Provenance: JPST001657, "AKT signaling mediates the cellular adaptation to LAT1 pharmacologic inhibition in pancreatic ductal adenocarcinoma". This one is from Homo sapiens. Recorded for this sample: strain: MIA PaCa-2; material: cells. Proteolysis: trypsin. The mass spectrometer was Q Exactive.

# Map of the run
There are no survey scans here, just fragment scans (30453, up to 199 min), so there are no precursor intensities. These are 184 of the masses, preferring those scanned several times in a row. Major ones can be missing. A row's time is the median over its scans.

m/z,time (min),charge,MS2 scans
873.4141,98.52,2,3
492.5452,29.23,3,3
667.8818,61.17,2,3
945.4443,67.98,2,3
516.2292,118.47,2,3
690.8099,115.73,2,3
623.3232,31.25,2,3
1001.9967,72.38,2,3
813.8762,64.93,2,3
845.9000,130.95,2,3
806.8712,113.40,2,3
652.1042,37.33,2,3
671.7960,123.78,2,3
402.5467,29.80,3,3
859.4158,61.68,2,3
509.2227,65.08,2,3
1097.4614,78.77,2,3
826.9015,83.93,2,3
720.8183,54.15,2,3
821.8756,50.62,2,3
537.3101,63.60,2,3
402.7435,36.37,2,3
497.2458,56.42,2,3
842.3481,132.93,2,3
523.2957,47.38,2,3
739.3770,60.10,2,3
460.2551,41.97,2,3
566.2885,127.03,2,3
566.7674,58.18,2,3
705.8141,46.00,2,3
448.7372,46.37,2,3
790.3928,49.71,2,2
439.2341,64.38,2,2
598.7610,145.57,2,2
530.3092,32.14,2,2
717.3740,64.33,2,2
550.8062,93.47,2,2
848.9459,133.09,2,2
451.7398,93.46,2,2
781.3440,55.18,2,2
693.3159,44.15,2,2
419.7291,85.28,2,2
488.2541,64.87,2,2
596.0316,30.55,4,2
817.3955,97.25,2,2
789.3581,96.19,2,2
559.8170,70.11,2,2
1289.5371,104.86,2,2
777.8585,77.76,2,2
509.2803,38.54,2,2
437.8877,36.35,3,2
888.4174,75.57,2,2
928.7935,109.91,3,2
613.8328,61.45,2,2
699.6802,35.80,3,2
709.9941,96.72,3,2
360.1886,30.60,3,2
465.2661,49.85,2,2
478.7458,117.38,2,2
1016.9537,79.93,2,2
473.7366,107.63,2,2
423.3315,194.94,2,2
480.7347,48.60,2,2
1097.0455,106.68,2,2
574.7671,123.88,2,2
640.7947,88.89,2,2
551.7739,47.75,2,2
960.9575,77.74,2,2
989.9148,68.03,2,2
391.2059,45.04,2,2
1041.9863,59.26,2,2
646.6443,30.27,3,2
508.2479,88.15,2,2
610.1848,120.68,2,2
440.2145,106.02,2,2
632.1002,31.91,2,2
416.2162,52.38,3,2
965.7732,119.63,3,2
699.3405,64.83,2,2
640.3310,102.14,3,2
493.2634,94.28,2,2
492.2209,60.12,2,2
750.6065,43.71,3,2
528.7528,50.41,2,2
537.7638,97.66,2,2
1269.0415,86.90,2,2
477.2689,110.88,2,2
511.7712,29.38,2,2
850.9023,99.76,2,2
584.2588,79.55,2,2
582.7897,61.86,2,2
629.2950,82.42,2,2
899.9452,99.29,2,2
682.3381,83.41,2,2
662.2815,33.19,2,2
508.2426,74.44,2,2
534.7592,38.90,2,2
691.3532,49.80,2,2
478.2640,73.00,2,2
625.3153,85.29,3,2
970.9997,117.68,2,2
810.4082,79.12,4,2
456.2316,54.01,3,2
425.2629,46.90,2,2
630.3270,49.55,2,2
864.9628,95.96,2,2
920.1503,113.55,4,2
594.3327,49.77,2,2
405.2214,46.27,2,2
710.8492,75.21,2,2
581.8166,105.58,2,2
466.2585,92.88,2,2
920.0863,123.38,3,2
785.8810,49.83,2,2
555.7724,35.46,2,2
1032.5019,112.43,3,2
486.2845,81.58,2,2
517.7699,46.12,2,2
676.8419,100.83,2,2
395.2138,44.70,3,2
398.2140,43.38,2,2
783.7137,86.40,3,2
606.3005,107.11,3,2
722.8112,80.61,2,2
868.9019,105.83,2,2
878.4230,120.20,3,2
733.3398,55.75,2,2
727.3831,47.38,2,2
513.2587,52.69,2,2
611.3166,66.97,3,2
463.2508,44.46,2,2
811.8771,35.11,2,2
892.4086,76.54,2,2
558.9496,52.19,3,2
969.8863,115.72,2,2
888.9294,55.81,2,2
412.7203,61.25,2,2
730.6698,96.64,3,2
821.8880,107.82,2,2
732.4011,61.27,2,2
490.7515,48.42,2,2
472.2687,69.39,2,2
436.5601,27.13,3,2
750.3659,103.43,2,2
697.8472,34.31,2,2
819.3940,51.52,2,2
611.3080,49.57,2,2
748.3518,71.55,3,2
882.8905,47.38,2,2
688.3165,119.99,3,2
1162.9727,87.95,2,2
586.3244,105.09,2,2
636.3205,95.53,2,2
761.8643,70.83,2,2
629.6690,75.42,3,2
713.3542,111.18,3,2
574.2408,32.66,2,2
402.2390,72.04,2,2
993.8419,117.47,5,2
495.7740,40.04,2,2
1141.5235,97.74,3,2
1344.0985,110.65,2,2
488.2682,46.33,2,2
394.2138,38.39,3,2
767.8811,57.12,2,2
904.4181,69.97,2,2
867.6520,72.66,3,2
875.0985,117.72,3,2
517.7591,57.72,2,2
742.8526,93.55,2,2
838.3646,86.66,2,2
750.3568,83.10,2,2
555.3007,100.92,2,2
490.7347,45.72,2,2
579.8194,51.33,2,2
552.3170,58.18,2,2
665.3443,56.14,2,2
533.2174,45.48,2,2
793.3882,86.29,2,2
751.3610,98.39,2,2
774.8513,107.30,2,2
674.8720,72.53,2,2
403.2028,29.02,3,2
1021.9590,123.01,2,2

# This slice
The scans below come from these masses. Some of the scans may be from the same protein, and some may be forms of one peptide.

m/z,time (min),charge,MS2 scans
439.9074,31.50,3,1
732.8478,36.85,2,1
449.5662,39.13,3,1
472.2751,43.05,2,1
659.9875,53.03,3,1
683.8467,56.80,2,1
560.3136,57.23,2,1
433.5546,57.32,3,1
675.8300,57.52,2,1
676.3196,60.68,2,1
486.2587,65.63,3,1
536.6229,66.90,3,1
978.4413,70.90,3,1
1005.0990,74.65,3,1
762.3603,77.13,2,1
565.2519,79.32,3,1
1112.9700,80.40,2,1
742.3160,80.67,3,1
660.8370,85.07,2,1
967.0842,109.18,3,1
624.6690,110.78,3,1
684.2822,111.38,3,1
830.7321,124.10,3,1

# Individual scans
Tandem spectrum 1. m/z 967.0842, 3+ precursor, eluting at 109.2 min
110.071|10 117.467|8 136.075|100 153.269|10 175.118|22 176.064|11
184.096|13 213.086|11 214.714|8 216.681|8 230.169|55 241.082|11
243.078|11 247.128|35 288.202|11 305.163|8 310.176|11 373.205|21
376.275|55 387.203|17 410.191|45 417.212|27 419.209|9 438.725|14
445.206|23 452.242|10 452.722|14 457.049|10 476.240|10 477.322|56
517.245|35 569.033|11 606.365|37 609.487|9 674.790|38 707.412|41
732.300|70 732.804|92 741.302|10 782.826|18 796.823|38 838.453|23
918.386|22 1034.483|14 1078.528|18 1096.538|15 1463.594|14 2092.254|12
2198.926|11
Ion assignments:
mz,ion
376.275,y1 +K[TMT6plex]
477.322,y2 +T
606.365,y3 +E
707.412,y4 +T
838.453,y5 +M
1096.538,y7 +EE
387.203,b4^2
452.722,b5^2 +M
517.245,b6^2 +E
1078.528,y7-H2O
674.790,b9-H3PO4^2
1463.594,b10-H3PO4
732.300,b10-H3PO4^2
796.823,b11-H3PO4^2
230.169,intact tag
732.804,b10-H3PO4^2 13C
Proposed sequence: [TMT6plex]-REEEMEMS[Phospho]DDEIEEMTETK[TMT6plex]
Conf.: 99%
Not ruled out: none
From: Ecto-NOX disulfide-thiol exchanger 2 (ENOX2, Q16206)

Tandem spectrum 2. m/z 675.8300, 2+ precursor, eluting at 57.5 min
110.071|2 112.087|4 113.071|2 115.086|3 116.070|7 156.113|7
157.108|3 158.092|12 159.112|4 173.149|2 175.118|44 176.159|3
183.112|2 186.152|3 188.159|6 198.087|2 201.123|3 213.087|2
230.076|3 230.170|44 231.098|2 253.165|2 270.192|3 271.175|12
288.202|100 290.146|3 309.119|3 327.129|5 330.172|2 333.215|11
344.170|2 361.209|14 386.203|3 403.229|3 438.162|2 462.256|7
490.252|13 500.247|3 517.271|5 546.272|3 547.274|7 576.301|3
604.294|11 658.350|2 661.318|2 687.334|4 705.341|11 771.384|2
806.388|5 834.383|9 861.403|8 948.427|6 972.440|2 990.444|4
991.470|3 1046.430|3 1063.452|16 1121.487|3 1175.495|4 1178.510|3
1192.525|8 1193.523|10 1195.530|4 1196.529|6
Ion assignments:
mz,ion
175.118,y1 +R
288.202,y2 +L
403.229,y3 +D
517.271,y4 +N
861.403,y8
990.444,y9 +E
361.209,b1 +[TMT6plex]-M
490.252,b2 +E
547.274,b3 +G
604.294,b4 +G
705.341,b5 +T
834.383,b6 +E
948.427,b7 +N
1063.452,b8 +D
157.108,y1-H2O
158.092,y1-NH3
270.192,y2-H2O
271.175,y2-NH3
386.203,y3-NH3
500.247,y4-NH3
972.440,y9-H2O
687.334,b5-H2O
1046.430,b8-NH3
333.215,a1
462.256,a2
576.301,a4
806.388,a6
213.087,internal-TE-H2O
230.076,internal-ND
231.098,internal-TE
112.087,imm R-NH3
230.170,intact tag
Proposed sequence: [TMT6plex]-MEGGTENDLR
Conf.: 99%
Not ruled out: none
From: Serrate RNA effector molecule homolog (SRRT, Q9BXP5)

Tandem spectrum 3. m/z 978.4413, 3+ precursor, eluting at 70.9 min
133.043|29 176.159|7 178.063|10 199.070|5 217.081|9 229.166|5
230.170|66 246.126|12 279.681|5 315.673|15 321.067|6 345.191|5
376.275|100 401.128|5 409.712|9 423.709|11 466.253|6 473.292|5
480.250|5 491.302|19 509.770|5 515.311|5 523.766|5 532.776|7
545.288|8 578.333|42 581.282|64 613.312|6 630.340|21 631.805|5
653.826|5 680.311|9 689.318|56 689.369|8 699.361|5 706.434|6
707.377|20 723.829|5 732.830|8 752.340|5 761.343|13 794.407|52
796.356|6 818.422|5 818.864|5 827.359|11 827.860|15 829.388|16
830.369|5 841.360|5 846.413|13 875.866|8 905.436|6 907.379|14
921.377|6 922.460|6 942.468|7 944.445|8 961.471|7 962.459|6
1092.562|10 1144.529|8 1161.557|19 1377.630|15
Ion assignments:
mz,ion
376.275,y1 +K[TMT6plex]
491.302,y2 +D
578.333,y3 +S
707.377,y4 +E
794.407,y5 +S
922.460,y6 +Q
1092.562,y8 +LG
515.311,b2 +[TMT6plex]-ER
630.340,b3 +D
315.673,b3^2
846.413,b5 +SE
423.709,b5^2
480.250,b6^2 +L
523.766,b7^2 +S
1161.557,b8 +D
581.282,b8^2
631.805,b9^2 +T
1377.630,b10 +D
689.318,b10^2
732.830,b11^2 +S
761.343,b12^2 +G
841.360,b13^2 +C[Carbamidomethyl]
921.377,b14^2 +C[Carbamidomethyl]
473.292,y2-H2O
689.369,y4-H2O
345.191,y4-H2O^2
905.436,y6-NH3
961.471,y7-H2O
962.459,y7-NH3
827.359,y13-H2O^2
613.312,b3-NH3
699.361,b4-H2O
829.388,b5-NH3
942.468,b6-NH3
1144.529,b8-NH3
680.311,b10-H2O^2
723.829,b11-H2O^2
752.340,b12-H2O^2
818.422,a5
199.070,internal-SE-H2O
217.081,internal-SE
321.067,internal-C[Carbamidomethyl]C[Carbamidomethyl]
133.043,imm C(cam)
230.170,intact tag
827.860,y13-H2O^2 13C
Proposed sequence: [TMT6plex]-ERDSELSDTDSGC[Carbamidomethyl]C[Carbamidomethyl]LGQSESDK[TMT6plex]
Conf.: 99%
Not ruled out: none
From: E3 ubiquitin-protein ligase UHRF1 (UHRF1, Q96T88)

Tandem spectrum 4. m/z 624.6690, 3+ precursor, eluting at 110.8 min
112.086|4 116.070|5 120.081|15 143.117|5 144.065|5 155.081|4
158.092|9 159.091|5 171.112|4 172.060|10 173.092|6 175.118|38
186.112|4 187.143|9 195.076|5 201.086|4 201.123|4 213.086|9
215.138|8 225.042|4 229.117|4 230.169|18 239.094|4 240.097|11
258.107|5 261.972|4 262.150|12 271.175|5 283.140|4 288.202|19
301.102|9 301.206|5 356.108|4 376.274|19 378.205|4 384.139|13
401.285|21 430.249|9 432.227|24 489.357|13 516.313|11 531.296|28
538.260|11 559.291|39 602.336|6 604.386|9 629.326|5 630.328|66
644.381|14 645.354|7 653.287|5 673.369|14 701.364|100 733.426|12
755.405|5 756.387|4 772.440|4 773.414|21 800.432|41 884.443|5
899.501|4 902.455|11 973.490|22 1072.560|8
Ion assignments:
mz,ion
175.118,y1 +R
288.202,y2 +L
401.285,y3 +L
516.313,y4 +D
645.354,y5 +E
773.414,y6 +Q
902.455,y7 +E
973.490,y8 +A
1072.560,y9 +V
301.206,b1 +[TMT6plex]-A
430.249,b2 +E
559.291,b3 +E
630.328,b4 +A
701.364,b5 +A
800.432,b6 +V
899.501,b7 +V
158.092,y1-NH3
271.175,y2-NH3
755.405,y6-H2O
756.387,y6-NH3
378.205,y6-H2O^2
884.443,y7-H2O
531.296,a3
602.336,a4
673.369,a5
772.440,a6
143.117,internal-AV-CO
171.112,internal-AV
173.092,internal-EA-CO
201.086,internal-EA
201.123,internal-DL-CO
229.117,internal-DL
240.097,internal-EQ-H2O
258.107,internal-EQ
112.086,imm R-NH3
230.169,intact tag
Proposed sequence: [TMT6plex]-AEEAAVVAEQEDLLR
Conf.: 99%
Not ruled out: none
From: Golgin subfamily A member 1 (GOLGA1, Q92805)

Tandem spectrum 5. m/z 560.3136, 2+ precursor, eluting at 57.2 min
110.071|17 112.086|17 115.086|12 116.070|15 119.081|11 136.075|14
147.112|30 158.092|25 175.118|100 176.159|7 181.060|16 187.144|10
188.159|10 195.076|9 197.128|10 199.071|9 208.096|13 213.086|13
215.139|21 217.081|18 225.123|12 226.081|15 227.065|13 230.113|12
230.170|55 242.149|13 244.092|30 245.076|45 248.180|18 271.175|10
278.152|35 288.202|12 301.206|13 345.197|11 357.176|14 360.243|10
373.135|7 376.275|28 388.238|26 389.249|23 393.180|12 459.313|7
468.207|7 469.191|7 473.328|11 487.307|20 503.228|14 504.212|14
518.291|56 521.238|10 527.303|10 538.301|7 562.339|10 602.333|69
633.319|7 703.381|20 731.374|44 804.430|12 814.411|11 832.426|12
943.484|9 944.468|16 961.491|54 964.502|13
Ion assignments:
mz,ion
175.118,y1 +R
288.202,y2 +L
518.291,y4 +TE
602.333,b4
703.381,b5 +T
832.426,b6 +E
158.092,y1-NH3
271.175,y2-NH3
814.411,b6-H2O
804.430,a6
112.086,imm R-NH3
230.170,intact tag
Proposed sequence: [TMT6plex]-SSPTTELR
Conf.: 50%
Not ruled out: other, probability 50%
From: Cation channel sperm-associated auxiliary subunit epsilon (CATSPERE, Q5SY80), if the peptide is right

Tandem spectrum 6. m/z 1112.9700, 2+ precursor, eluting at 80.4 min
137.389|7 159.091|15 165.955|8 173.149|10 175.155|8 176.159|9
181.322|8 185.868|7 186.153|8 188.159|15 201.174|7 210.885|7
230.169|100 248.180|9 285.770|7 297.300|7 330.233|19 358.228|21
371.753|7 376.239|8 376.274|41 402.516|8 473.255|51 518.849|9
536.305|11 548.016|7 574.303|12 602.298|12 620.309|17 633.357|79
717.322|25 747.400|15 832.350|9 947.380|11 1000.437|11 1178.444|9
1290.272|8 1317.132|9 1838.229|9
Ion assignments:
mz,ion
376.274,y1 +K[TMT6plex]
536.305,y2 +C[Carbamidomethyl]
633.357,y3 +P
747.400,y4 +N
358.228,b1 +[TMT6plex]-Q
473.255,b2 +D
602.298,b3 +E
717.322,b4 +N[Deamidated]
832.350,b5 +D
947.380,b6 +D
330.233,a1
574.303,a3
159.091,imm W
230.169,intact tag
Proposed sequence: [TMT6plex]-QDEN[Deamidated]DDDDDWNPC[Carbamidomethyl]K[TMT6plex]
Conf.: 99%
Not ruled out: none
From: Importin subunit beta-1 (KPNB1, Q14974)

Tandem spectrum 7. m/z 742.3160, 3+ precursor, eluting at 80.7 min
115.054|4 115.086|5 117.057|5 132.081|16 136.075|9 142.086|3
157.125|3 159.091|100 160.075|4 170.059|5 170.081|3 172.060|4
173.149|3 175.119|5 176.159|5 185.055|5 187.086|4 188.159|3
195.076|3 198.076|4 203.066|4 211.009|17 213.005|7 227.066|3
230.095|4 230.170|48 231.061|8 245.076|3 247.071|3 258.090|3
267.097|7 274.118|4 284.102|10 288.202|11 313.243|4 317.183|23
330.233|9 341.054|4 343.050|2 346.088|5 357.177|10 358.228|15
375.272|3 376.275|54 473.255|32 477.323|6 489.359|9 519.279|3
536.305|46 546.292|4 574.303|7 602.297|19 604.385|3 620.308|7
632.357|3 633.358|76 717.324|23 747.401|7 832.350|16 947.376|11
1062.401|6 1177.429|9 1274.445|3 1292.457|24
The same neutral mass as scan 6, in a different charge state and at about the same time. Shared peaks include scan 6's b3, b4, b5, b6, y1, y2, y3 and y4.
Ion assignments:
mz,ion
376.275,y1 +K[TMT6plex]
536.305,y2 +C[Carbamidomethyl]
633.358,y3 +P
317.183,y3^2
747.401,y4 +N
358.228,b1 +[TMT6plex]-Q
473.255,b2 +D
602.297,b3 +E
717.324,b4 +N[Deamidated]
832.350,b5 +D
947.376,b6 +D
1062.401,b7 +D
1177.429,b8 +D
1292.457,b9 +D
519.279,y2-NH3
1274.445,b9-H2O
330.233,a1
574.303,a3
203.066,internal-N[Deamidated]D-CO
227.066,internal-DE-H2O
230.095,internal-PC[Carbamidomethyl]-CO
231.061,internal-N[Deamidated]D
245.076,internal-DE
258.090,internal-PC[Carbamidomethyl]
346.088,internal-N[Deamidated]DD
159.091,imm W
230.170,intact tag
Proposed sequence: [TMT6plex]-QDEN[Deamidated]DDDDDWNPC[Carbamidomethyl]K[TMT6plex]
Conf.: 99%
Not ruled out: none
From: Importin subunit beta-1 (KPNB1, Q14974)

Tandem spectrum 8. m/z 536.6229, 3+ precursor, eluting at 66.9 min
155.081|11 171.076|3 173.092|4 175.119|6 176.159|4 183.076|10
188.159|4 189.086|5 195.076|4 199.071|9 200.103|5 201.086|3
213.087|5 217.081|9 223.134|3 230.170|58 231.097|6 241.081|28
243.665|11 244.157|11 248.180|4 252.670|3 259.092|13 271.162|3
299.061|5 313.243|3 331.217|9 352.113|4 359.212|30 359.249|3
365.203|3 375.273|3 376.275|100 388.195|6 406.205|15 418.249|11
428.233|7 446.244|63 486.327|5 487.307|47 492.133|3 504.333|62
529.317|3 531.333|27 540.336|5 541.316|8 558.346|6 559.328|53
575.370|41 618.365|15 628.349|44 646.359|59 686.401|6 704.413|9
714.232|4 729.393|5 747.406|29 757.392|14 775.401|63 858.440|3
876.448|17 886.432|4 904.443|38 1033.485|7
Ion assignments:
mz,ion
376.275,y1 +K[TMT6plex]
504.333,y2 +Q
252.670,y2^2
575.370,y3 +A
704.413,y4 +E
359.212,b1 +[TMT6plex]-E
446.244,b2 +S
559.328,b3 +L
646.359,b4 +S
775.401,b5 +E
904.443,b6 +E
1033.485,b7 +E
359.249,y1-NH3
487.307,y2-NH3
244.157,y2-NH3^2
558.346,y3-NH3
686.401,y4-H2O
428.233,b2-H2O
541.316,b3-H2O
628.349,b4-H2O
757.392,b5-H2O
886.432,b6-H2O
331.217,a1
418.249,a2
531.333,a3
618.365,a4
747.406,a5
876.448,a6
173.092,internal-EA-CO
183.076,internal-EA-H2O
189.086,internal-SE-CO
199.071,internal-SE-H2O
200.103,internal-AQ
201.086,internal-EA
217.081,internal-SE
231.097,internal-EE-CO
241.081,internal-EE-H2O
259.092,internal-EE
230.170,intact tag
Proposed sequence: [TMT6plex]-ESLSEEEAQK[TMT6plex]
Conf.: 99%
Not ruled out: none
From: Serrate RNA effector molecule homolog (SRRT, Q9BXP5)

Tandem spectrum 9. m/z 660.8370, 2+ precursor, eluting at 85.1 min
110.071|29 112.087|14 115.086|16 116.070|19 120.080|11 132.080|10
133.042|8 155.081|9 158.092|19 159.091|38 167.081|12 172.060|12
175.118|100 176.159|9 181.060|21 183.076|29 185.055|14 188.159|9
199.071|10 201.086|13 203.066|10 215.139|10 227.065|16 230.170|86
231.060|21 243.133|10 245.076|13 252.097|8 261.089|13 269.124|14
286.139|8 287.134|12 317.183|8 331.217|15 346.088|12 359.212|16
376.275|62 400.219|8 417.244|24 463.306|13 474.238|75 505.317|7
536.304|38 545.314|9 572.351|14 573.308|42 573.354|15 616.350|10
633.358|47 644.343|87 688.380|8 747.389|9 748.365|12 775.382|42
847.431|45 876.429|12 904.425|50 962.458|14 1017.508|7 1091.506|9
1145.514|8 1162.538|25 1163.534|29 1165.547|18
Ion assignments:
mz,ion
175.118,y1 +R
417.244,y3 +LE
748.365,y6 +AME
847.431,y7 +V
962.458,y8 +D
359.212,b1 +[TMT6plex]-E
474.238,b2 +D
573.308,b3 +V
644.343,b4 +A
775.382,b5 +M
904.425,b6 +E
1017.508,b7 +L
158.092,y1-NH3
287.134,y2-NH3
400.219,y3-NH3
331.217,a1
545.314,a3
616.350,a4
747.389,a5
876.429,a6
215.139,internal-EL-CO
243.133,internal-EL
261.089,internal-ME
286.139,internal-DVA
112.087,imm R-NH3
230.170,intact tag
Proposed sequence: [TMT6plex]-EDVAMELER
Conf.: 99%
Not ruled out: none
From: Methyl-CpG-binding domain protein 4 (MBD4, O95243)

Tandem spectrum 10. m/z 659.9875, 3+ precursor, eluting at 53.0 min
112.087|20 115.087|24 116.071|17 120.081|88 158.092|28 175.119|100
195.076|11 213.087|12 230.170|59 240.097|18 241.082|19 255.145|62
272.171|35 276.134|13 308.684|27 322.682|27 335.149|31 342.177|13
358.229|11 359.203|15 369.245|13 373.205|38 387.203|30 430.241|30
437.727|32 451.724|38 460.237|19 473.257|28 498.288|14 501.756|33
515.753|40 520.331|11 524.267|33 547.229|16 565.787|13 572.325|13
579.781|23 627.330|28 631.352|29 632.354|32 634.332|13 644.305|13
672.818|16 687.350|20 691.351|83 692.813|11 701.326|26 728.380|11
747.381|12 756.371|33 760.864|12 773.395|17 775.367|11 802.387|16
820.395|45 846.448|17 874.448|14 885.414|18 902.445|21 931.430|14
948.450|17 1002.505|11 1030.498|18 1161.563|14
Ion assignments:
mz,ion
175.119,y1 +R
272.171,y2 +P
359.203,y3 +S
430.241,y4 +A
634.332,y6 +GF
691.351,y7 +G
820.395,y8 +E
948.450,y9 +Q
322.682,b3^2 +[TMT6plex]-REE
773.395,b4 +E
387.203,b4^2
902.445,b5 +E
451.724,b5^2
1030.498,b6 +Q
515.753,b6^2
579.781,b7^2 +Q
644.305,b8^2 +E
672.818,b9^2 +G
701.326,b10^2 +G
158.092,y1-NH3
255.145,y2-NH3
342.177,y3-NH3
802.387,y8-H2O
931.430,y9-NH3
498.288,b2-NH3
627.330,b3-NH3
756.371,b4-NH3
885.414,b5-NH3
692.813,b10-NH3^2
874.448,a5
1002.505,a6
276.134,internal-GFA
112.087,imm R-NH3
120.081,imm F
230.170,intact tag
Proposed sequence: [TMT6plex]-REEEEQQEGGFASPR
Conf.: 99%
Not ruled out: none
From: E3 ubiquitin-protein ligase UHRF1 (UHRF1, Q96T88)

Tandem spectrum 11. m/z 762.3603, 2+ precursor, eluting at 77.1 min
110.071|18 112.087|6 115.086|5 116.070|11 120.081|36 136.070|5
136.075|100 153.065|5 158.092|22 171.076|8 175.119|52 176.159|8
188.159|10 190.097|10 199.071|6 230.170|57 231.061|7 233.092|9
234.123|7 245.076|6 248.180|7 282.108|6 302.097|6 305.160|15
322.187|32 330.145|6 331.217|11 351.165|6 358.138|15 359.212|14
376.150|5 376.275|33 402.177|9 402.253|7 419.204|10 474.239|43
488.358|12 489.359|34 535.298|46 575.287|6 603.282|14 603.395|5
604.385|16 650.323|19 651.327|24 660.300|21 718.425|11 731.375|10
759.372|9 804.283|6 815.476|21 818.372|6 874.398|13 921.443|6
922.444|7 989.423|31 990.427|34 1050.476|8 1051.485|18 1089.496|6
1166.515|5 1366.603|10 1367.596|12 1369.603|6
Ion assignments:
mz,ion
175.119,y1 +R
322.187,y2 +F
535.298,y4 +VN
650.323,y5 +D
921.443,y8 +GVD
1050.476,y9 +E
359.212,b1 +[TMT6plex]-E
474.239,b2 +D
603.282,b3 +E
660.300,b4 +G
759.372,b5 +V
874.398,b6 +D
989.423,b7 +D
158.092,y1-NH3
305.160,y2-NH3
419.204,y3-NH3
331.217,a1
575.287,a3
731.375,a5
302.097,internal-DEG
112.087,imm R-NH3
120.081,imm F
230.170,intact tag
990.427,b7 13C
Proposed sequence: [TMT6plex]-EDEGVDDVNFR
Conf.: 99%
Not ruled out: none
From: Methyl-CpG-binding domain protein 4 (MBD4, O95243)

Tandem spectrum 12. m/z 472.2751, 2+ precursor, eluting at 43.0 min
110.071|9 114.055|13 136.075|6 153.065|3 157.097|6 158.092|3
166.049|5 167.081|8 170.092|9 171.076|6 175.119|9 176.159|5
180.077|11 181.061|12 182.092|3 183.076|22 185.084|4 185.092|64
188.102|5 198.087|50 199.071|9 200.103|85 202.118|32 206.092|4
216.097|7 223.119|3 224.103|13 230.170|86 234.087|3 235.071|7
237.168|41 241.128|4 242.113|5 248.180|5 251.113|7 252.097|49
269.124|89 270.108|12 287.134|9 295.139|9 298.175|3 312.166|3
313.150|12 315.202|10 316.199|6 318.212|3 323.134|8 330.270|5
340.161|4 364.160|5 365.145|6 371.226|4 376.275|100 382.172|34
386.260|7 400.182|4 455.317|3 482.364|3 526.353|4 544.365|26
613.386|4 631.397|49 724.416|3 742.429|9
Ion assignments:
mz,ion
376.275,y1 +K[TMT6plex]
544.365,y3 +AP
631.397,y4 +S
316.199,y4^2
114.055,b1 +[Acetyl]-A
185.092,b2 +A
313.150,b3 +Q
400.182,b4 +S
455.317,y2-H2O
526.353,y3-H2O
613.386,y4-H2O
742.429,y5-NH3
371.226,y5-H2O^2
167.081,b2-H2O
295.139,b3-H2O
382.172,b4-H2O
157.097,a2
269.124,internal-AQS-H2O
287.134,internal-AQS
230.170,intact tag
Proposed sequence: [Acetyl]-AAQSAPK[TMT6plex]
Conf.: 99%
Not ruled out: none
From: Chromatin target of PRMT1 protein (CHTOP, Q9Y3Y2)

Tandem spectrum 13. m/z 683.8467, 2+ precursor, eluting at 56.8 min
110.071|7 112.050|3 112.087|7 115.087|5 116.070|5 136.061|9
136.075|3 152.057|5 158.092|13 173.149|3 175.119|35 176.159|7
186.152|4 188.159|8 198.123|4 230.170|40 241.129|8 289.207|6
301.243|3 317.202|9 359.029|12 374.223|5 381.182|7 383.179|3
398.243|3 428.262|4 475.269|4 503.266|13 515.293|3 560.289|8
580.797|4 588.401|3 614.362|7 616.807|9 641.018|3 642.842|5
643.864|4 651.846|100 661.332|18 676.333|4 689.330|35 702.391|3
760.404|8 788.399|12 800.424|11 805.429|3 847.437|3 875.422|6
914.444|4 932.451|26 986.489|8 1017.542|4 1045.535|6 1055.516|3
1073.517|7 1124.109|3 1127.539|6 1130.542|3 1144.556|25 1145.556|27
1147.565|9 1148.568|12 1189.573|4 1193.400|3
Ion assignments:
mz,ion
175.119,y1 +R
317.202,b1 +[TMT6plex]-S
374.223,b2 +G
503.266,b3 +E
560.289,b4 +G
689.330,b5 +E
788.399,b6 +V
875.422,b7 +S
932.451,b8 +G
1045.535,b9 +L
158.092,y1-NH3
428.262,y4-CH4SO
515.293,y5-CH4SO
614.362,y6-CH4SO
661.332,y6-NH3
800.424,y8-CH4SO
986.489,y10-CH4SO
914.444,b8-H2O
289.207,a1
475.269,a3
760.404,a6
847.437,a7
1017.542,a9
651.846,p-CH4SO^2
112.087,imm R-NH3
230.170,intact tag
Proposed sequence: [TMT6plex]-SGEGEVSGLM[Oxidation]R
Conf.: 99%
Not ruled out: none
From: Transcription intermediary factor 1-beta (TRIM28, Q13263)

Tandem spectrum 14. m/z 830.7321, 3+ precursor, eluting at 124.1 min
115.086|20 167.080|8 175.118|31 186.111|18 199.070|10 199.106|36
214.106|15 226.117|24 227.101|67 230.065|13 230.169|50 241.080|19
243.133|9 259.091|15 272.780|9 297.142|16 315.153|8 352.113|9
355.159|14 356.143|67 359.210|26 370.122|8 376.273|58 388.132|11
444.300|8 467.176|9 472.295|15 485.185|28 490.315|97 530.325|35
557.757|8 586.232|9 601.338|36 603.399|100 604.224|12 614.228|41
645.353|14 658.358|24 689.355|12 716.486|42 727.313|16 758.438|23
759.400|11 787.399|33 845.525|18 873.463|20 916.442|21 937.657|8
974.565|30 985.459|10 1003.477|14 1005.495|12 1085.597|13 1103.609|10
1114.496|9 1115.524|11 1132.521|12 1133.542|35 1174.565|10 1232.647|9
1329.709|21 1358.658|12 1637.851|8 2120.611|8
Ion assignments:
mz,ion
175.118,y1 +R
530.325,y4 +EIL
645.353,y5 +D
758.438,y6 +I
873.463,y7 +D
1133.542,y9 +EM
1358.658,y11 +PQ
359.210,b1 +[TMT6plex]-E
472.295,b2 +L
601.338,b3 +E
658.358,b4 +G
787.399,b5 +E
916.442,b6 +E
1003.477,b7 +S
1132.521,b8 +E
1115.524,y9-H2O
985.459,b7-H2O
1114.496,b8-H2O
444.300,a2
759.400,a5
355.159,internal-EPQ
230.169,intact tag
Proposed sequence: [TMT6plex]-ELEGEESEPQEMDIDEILR
Conf.: 99%
Not ruled out: none
From: Chromodomain-helicase-DNA-binding protein 2 (CHD2, O14647)

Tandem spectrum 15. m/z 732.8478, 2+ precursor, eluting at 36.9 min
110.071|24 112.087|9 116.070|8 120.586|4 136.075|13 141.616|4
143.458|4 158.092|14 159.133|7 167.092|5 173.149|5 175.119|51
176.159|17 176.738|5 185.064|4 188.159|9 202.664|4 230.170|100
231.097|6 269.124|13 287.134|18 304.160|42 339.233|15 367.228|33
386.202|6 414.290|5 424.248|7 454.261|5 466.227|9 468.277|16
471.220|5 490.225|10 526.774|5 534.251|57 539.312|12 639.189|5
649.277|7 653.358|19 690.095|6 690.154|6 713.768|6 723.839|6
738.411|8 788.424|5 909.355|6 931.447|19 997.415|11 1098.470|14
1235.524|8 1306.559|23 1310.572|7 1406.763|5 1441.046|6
Ion assignments:
mz,ion
175.119,y1 +R
304.160,y2 +E
534.251,y4 +TE
649.277,y5 +D
997.415,y8 +ANY
1098.470,y9 +T
367.228,b1 +[TMT6plex]-H
468.277,b2 +T
539.312,b3 +A
653.358,b4 +N
931.447,b6 +YD
466.227,b6^2
158.092,y1-NH3
287.134,y2-NH3
909.355,y7-NH3
339.233,a1
723.839,p-H2O^2
231.097,internal-TE
110.071,imm H
112.087,imm R-NH3
136.075,imm Y
230.170,intact tag
Proposed sequence: [TMT6plex]-HTANYDTEER
Conf.: 99%
Not ruled out: none
From: Protein SCAF11 (SCAF11, Q99590)

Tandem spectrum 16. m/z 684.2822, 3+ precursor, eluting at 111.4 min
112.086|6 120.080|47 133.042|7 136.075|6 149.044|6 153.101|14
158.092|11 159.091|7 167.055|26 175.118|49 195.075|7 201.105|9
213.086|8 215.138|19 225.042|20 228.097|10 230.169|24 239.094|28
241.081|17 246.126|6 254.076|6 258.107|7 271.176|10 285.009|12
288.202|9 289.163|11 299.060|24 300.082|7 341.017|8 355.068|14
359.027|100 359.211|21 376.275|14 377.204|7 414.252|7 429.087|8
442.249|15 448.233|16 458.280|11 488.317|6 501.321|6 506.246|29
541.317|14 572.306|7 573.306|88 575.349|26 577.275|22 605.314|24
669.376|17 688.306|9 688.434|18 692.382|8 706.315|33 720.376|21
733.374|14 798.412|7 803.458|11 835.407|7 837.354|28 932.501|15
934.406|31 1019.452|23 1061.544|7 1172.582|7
Ion assignments:
mz,ion
175.118,y1 +R
288.202,y2 +L
448.233,y3 +C[Carbamidomethyl]
577.275,y4 +E
706.315,y5 +E
837.354,y6 +M
934.406,y7 +P
359.211,b1 +[TMT6plex]-E
458.280,b2 +V
573.306,b3 +D
720.376,b4 +F
835.407,b5 +D
158.092,y1-NH3
271.176,y2-NH3
688.306,y5-H2O
1019.452,b7-H3PO4
692.382,a4
112.086,imm R-NH3
120.080,imm F
133.042,imm C(cam)
230.169,intact tag
Proposed sequence: [TMT6plex]-EVDFDS[Phospho]DPMEEC[Carbamidomethyl]LR
Conf.: 99%
Not ruled out: none
From: RNA exonuclease 1 homolog (REXO1, Q8N1G1)

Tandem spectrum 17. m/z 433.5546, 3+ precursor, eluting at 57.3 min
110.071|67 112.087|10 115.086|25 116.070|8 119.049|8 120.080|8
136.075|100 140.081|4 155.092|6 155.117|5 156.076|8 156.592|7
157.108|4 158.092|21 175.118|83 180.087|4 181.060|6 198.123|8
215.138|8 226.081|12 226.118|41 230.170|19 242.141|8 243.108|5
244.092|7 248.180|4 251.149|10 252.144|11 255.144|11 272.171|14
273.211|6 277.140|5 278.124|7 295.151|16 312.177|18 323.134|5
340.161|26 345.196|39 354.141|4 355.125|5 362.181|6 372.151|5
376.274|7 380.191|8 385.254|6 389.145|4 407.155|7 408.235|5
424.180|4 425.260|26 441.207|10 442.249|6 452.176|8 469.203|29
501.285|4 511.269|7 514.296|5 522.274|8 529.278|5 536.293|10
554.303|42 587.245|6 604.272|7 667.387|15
Ion assignments: -
Proposed sequence: unidentified

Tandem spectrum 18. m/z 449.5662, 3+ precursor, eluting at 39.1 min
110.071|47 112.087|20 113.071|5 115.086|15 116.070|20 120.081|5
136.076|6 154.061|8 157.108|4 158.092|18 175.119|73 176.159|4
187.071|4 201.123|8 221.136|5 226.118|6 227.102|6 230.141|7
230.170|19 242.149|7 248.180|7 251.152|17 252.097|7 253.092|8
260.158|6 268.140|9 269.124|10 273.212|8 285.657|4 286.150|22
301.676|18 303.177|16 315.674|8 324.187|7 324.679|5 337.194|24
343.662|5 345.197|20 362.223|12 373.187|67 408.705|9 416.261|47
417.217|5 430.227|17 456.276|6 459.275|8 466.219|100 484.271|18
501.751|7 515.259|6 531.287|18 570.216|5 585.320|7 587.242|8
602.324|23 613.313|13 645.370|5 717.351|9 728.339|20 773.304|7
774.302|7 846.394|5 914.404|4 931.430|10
Ion assignments:
mz,ion
175.119,y1 +R
303.177,y2 +Q
416.261,y3 +I
531.287,y4 +D
602.324,y5 +A
717.351,y6 +D
846.394,y7 +E
501.751,y8^2 +R
345.197,b1 +[TMT6plex]-D
251.152,b2^2 +R
315.674,b3^2 +E
373.187,b4^2 +D
408.705,b5^2 +A
931.430,b6 +D
466.219,b6^2
157.108,y1-H2O
158.092,y1-NH3
286.150,y2-NH3
484.271,b2-NH3
242.149,b2-H2O^2
613.313,b3-NH3
728.339,b4-NH3
914.404,b6-NH3
187.071,internal-DA
112.087,imm R-NH3
230.170,intact tag
Proposed sequence: [TMT6plex]-DREDADIQR
Conf.: 99%
Not ruled out: none
From: General transcription factor 3C polypeptide 1 (GTF3C1, Q12789)

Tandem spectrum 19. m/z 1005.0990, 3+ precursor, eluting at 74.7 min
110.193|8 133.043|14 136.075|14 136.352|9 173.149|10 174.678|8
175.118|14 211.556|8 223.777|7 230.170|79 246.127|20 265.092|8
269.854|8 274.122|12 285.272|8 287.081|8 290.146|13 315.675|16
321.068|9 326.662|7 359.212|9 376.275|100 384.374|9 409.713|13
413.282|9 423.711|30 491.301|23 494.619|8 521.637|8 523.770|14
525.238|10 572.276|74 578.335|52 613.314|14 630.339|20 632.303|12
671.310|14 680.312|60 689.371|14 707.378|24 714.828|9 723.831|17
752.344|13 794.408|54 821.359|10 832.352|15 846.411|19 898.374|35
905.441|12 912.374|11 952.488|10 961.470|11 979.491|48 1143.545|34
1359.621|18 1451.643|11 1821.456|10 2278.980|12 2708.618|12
Compared with scan 3, this peptide measures about 79.97 Da heavier. Shared peaks include scan 3's b3^2, b5, b5^2, y1, y2, y3, y4 and y5.
Ion assignments:
mz,ion
376.275,y1 +K[TMT6plex]
491.301,y2 +D
578.335,y3 +S
707.378,y4 +E
794.408,y5 +S
979.491,y7 +GQ
359.212,b1 +[TMT6plex]-E
630.339,b3 +RD
315.675,b3^2
846.411,b5 +SE
423.711,b5^2
689.371,y4-H2O
905.441,y6-NH3
961.470,y7-H2O
1451.643,y11-H2O
613.314,b3-NH3
1143.545,b8-H3PO4
572.276,b8-H3PO4^2
1359.621,b10-H3PO4
680.312,b10-H3PO4^2
723.831,b11-H3PO4^2
752.344,b12-H3PO4^2
832.352,b13-H3PO4^2
912.374,b14-H3PO4^2
246.127,internal-C[Carbamidomethyl]L-CO
274.122,internal-C[Carbamidomethyl]L
321.068,internal-C[Carbamidomethyl]C[Carbamidomethyl]
133.043,imm C(cam)
230.170,intact tag
Proposed sequence: [TMT6plex]-ERDSELS[Phospho]DTDSGC[Carbamidomethyl]C[Carbamidomethyl]LGQSESDK[TMT6plex]
Conf.: 85%
Not ruled out: [TMT6plex]-ERDSELSDT[Phospho]DSGC[Carbamidomethyl]C[Carbamidomethyl]LGQSESDK[TMT6plex], probability 15%
Positional isomers that this scan does not fully resolve.
From: E3 ubiquitin-protein ligase UHRF1 (UHRF1, Q96T88)

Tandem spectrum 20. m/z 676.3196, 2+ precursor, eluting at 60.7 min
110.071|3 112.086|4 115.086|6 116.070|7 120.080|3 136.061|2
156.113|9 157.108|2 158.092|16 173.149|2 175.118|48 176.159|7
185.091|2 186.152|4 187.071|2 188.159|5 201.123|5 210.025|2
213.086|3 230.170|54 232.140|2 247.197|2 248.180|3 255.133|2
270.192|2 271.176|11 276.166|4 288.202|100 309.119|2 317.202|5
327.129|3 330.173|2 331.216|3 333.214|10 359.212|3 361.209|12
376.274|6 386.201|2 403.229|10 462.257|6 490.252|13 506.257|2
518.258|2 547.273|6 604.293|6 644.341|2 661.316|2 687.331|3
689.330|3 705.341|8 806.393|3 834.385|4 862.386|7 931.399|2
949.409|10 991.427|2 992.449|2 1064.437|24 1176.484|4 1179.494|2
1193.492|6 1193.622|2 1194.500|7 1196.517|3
Against scan 2, this peptide measures about 0.98 Da heavier. Recurring here: that scan's b2, b3, b4, b5, b6, y1, y2 and y3. Shifted by that mass: scan 2's b7 to 949.409, b8 to 1064.437, y4 to 518.258, y8 to 862.386, y9 to 991.427.
Ion assignments:
mz,ion
175.118,y1 +R
288.202,y2 +L
403.229,y3 +D
518.258,y4 +N[Deamidated]
862.386,y8
991.427,y9 +E
361.209,b1 +[TMT6plex]-M
490.252,b2 +E
547.273,b3 +G
604.293,b4 +G
705.341,b5 +T
834.385,b6 +E
949.409,b7 +N[Deamidated]
1064.437,b8 +D
157.108,y1-H2O
158.092,y1-NH3
270.192,y2-H2O
271.176,y2-NH3
386.201,y3-NH3
687.331,b5-H2O
931.399,b7-H2O
333.214,a1
462.257,a2
806.393,a6
187.071,internal-EG
112.086,imm R-NH3
230.170,intact tag
Proposed sequence: [TMT6plex]-MEGGTEN[Deamidated]DLR
Conf.: 99%
Not ruled out: none
From: Serrate RNA effector molecule homolog (SRRT, Q9BXP5)

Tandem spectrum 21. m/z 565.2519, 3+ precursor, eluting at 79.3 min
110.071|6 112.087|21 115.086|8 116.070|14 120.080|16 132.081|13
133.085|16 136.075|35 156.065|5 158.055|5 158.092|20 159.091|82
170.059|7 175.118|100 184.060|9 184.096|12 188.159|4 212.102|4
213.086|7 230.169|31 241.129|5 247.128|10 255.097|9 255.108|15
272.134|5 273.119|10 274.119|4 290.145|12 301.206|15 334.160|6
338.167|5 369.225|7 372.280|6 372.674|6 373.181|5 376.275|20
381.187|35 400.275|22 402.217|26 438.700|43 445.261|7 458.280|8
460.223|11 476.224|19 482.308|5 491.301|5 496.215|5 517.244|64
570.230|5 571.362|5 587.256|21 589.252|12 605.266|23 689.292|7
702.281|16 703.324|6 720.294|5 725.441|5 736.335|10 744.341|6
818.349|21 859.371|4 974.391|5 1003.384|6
Ion assignments:
mz,ion
175.118,y1 +R
290.145,y2 +D
476.224,y3 +W
605.266,y4 +E
381.187,y5^2 +R
438.700,y6^2 +D
496.215,y7^2 +N[Deamidated]
589.252,y8^2 +W
402.217,b2 +[TMT6plex]-GD
517.244,b3 +D
703.324,b4 +W
818.349,b5 +N[Deamidated]
158.092,y1-NH3
272.134,y2-H2O
273.119,y2-NH3
587.256,y4-H2O
744.341,y5-NH3
372.674,y5-NH3^2
859.371,y6-NH3
974.391,y7-NH3
112.087,imm R-NH3
159.091,imm W
230.169,intact tag
Proposed sequence: [TMT6plex]-GDDWN[Deamidated]DREWDR
Conf.: 99%
Not ruled out: none
From: Serrate RNA effector molecule homolog (SRRT, Q9BXP5)

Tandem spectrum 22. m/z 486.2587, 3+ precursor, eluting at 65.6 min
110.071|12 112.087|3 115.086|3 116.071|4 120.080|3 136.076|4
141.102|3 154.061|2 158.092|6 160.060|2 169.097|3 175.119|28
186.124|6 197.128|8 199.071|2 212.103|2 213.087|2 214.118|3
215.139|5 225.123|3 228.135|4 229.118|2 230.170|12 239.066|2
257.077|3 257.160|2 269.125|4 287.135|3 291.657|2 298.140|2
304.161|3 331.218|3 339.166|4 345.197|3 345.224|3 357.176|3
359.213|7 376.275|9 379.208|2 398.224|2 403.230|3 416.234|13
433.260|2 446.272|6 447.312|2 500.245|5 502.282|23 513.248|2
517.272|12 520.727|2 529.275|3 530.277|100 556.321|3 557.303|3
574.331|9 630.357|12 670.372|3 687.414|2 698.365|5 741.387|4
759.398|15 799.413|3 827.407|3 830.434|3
Ion assignments:
mz,ion
175.119,y1 +R
304.161,y2 +E
403.230,y3 +V
517.272,y4 +N
630.357,y5 +I
759.398,y6 +E
830.434,y7 +A
359.213,b1 +[TMT6plex]-E
416.234,b2 +G
530.277,b3 +N
698.365,b5 +PA
827.407,b6 +E
158.092,y1-NH3
287.135,y2-NH3
500.245,y4-NH3
741.387,y6-H2O
398.224,b2-H2O
513.248,b3-NH3
331.218,a1
502.282,a3
670.372,a5
799.413,a6
141.102,internal-PA-CO
169.097,internal-PA
186.124,internal-NV-CO
212.103,internal-NP
214.118,internal-NV
228.135,internal-IN
229.118,internal-VE
269.125,internal-GNP
298.140,internal-PAE
339.166,internal-EIN-H2O
357.176,internal-EIN
112.087,imm R-NH3
230.170,intact tag
Proposed sequence: [TMT6plex]-EGNPAEINVER
Conf.: 99%
Not ruled out: none
From: Serrate RNA effector molecule homolog (SRRT, Q9BXP5)

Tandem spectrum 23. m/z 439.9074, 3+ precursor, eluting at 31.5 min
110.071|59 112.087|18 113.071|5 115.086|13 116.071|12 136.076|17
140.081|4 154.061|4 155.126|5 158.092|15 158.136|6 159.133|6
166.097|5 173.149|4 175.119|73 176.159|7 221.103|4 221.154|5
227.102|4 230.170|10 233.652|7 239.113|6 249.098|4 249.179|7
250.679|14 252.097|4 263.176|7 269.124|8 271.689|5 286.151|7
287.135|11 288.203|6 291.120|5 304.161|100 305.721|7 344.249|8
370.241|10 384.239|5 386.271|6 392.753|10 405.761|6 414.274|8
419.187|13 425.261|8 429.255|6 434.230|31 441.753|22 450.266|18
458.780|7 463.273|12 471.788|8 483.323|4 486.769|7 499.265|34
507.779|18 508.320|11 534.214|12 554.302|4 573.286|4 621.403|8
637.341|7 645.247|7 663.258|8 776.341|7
Ion assignments:
mz,ion
175.119,y1 +R
304.161,y2 +E
419.187,y3 +D
534.214,y4 +D
663.258,y5 +E
776.341,y6 +L
386.271,b1 +[TMT6plex]-R
271.689,b2^2 +R
392.753,b4^2 +LE
450.266,b5^2 +D
507.779,b6^2 +D
158.092,y1-NH3
286.151,y2-H2O
287.135,y2-NH3
645.247,y5-H2O
263.176,b2-NH3^2
384.239,b4-NH3^2
441.753,b5-NH3^2
499.265,b6-NH3^2
434.230,p-NH3^3
112.087,imm R-NH3
230.170,intact tag
Proposed sequence: [TMT6plex]-RRLEDDER
Conf.: 99%
Not ruled out: none
From: Mediator of RNA polymerase II transcription subunit 15 (MED15, Q96RN5)

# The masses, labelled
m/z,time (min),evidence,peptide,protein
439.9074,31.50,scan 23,[TMT6plex]-RRLEDDER,MED15
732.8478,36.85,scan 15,[TMT6plex]-HTANYDTEER,SCAF11
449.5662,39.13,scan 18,[TMT6plex]-DREDADIQR,GTF3C1
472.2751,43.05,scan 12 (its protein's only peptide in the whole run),[Acetyl]-AAQSAPK[TMT6plex],CHTOP (rests on one peptide)
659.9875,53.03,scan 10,[TMT6plex]-REEEEQQEGGFASPR,UHRF1
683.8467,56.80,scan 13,[TMT6plex]-SGEGEVSGLM[Oxidation]R,TRIM28
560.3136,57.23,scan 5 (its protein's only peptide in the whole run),[TMT6plex]-SSPTTELR (uncertain),"CATSPERE, if the peptide is right (rests on one peptide)"
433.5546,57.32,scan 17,unlabelled,-
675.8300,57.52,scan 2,[TMT6plex]-MEGGTENDLR,SRRT
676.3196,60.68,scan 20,[TMT6plex]-MEGGTEN[Deamidated]DLR,SRRT
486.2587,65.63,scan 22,[TMT6plex]-EGNPAEINVER,SRRT
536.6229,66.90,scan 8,[TMT6plex]-ESLSEEEAQK[TMT6plex],SRRT
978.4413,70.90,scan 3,[TMT6plex]-ERDSELSDTDSGC[Carbamidomethyl]C[Carbamidomethyl]LGQSESDK[TMT6plex],UHRF1
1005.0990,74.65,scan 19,[TMT6plex]-ERDSELS[Phospho]DTDSGC[Carbamidomethyl]C[Carbamidomethyl]LGQSESDK[TMT6plex] (site uncertain),UHRF1
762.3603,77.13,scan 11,[TMT6plex]-EDEGVDDVNFR,MBD4
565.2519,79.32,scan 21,[TMT6plex]-GDDWN[Deamidated]DREWDR,SRRT
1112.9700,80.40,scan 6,[TMT6plex]-QDEN[Deamidated]DDDDDWNPC[Carbamidomethyl]K[TMT6plex],KPNB1
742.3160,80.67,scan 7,[TMT6plex]-QDEN[Deamidated]DDDDDWNPC[Carbamidomethyl]K[TMT6plex],KPNB1
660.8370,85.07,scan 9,[TMT6plex]-EDVAMELER,MBD4
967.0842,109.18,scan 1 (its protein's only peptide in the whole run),[TMT6plex]-REEEMEMS[Phospho]DDEIEEMTETK[TMT6plex],ENOX2 (rests on one peptide)
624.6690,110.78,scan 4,[TMT6plex]-AEEAAVVAEQEDLLR,GOLGA1
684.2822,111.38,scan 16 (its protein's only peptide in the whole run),[TMT6plex]-EVDFDS[Phospho]DPMEEC[Carbamidomethyl]LR,REXO1 (rests on one peptide)
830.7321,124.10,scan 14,[TMT6plex]-ELEGEESEPQEMDIDEILR,CHD2

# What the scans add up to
- Scans 2, 8, 20, 21 and 22: 4 peptides of Serrate RNA effector molecule homolog (SRRT, Q9BXP5). These scans cover residues 35-45, 257-266, 591-601 and 678-687 of its 876 residues.
- Scans 3, 10 and 19: 2 peptides of E3 ubiquitin-protein ligase UHRF1 (UHRF1, Q96T88). These scans cover residues 85-106 and 627-641 of its 793 residues.
- Scans 9 and 11: 2 peptides of Methyl-CpG-binding domain protein 4 (MBD4, O95243). These scans cover residues 37-45 and 216-226 of its 580 residues.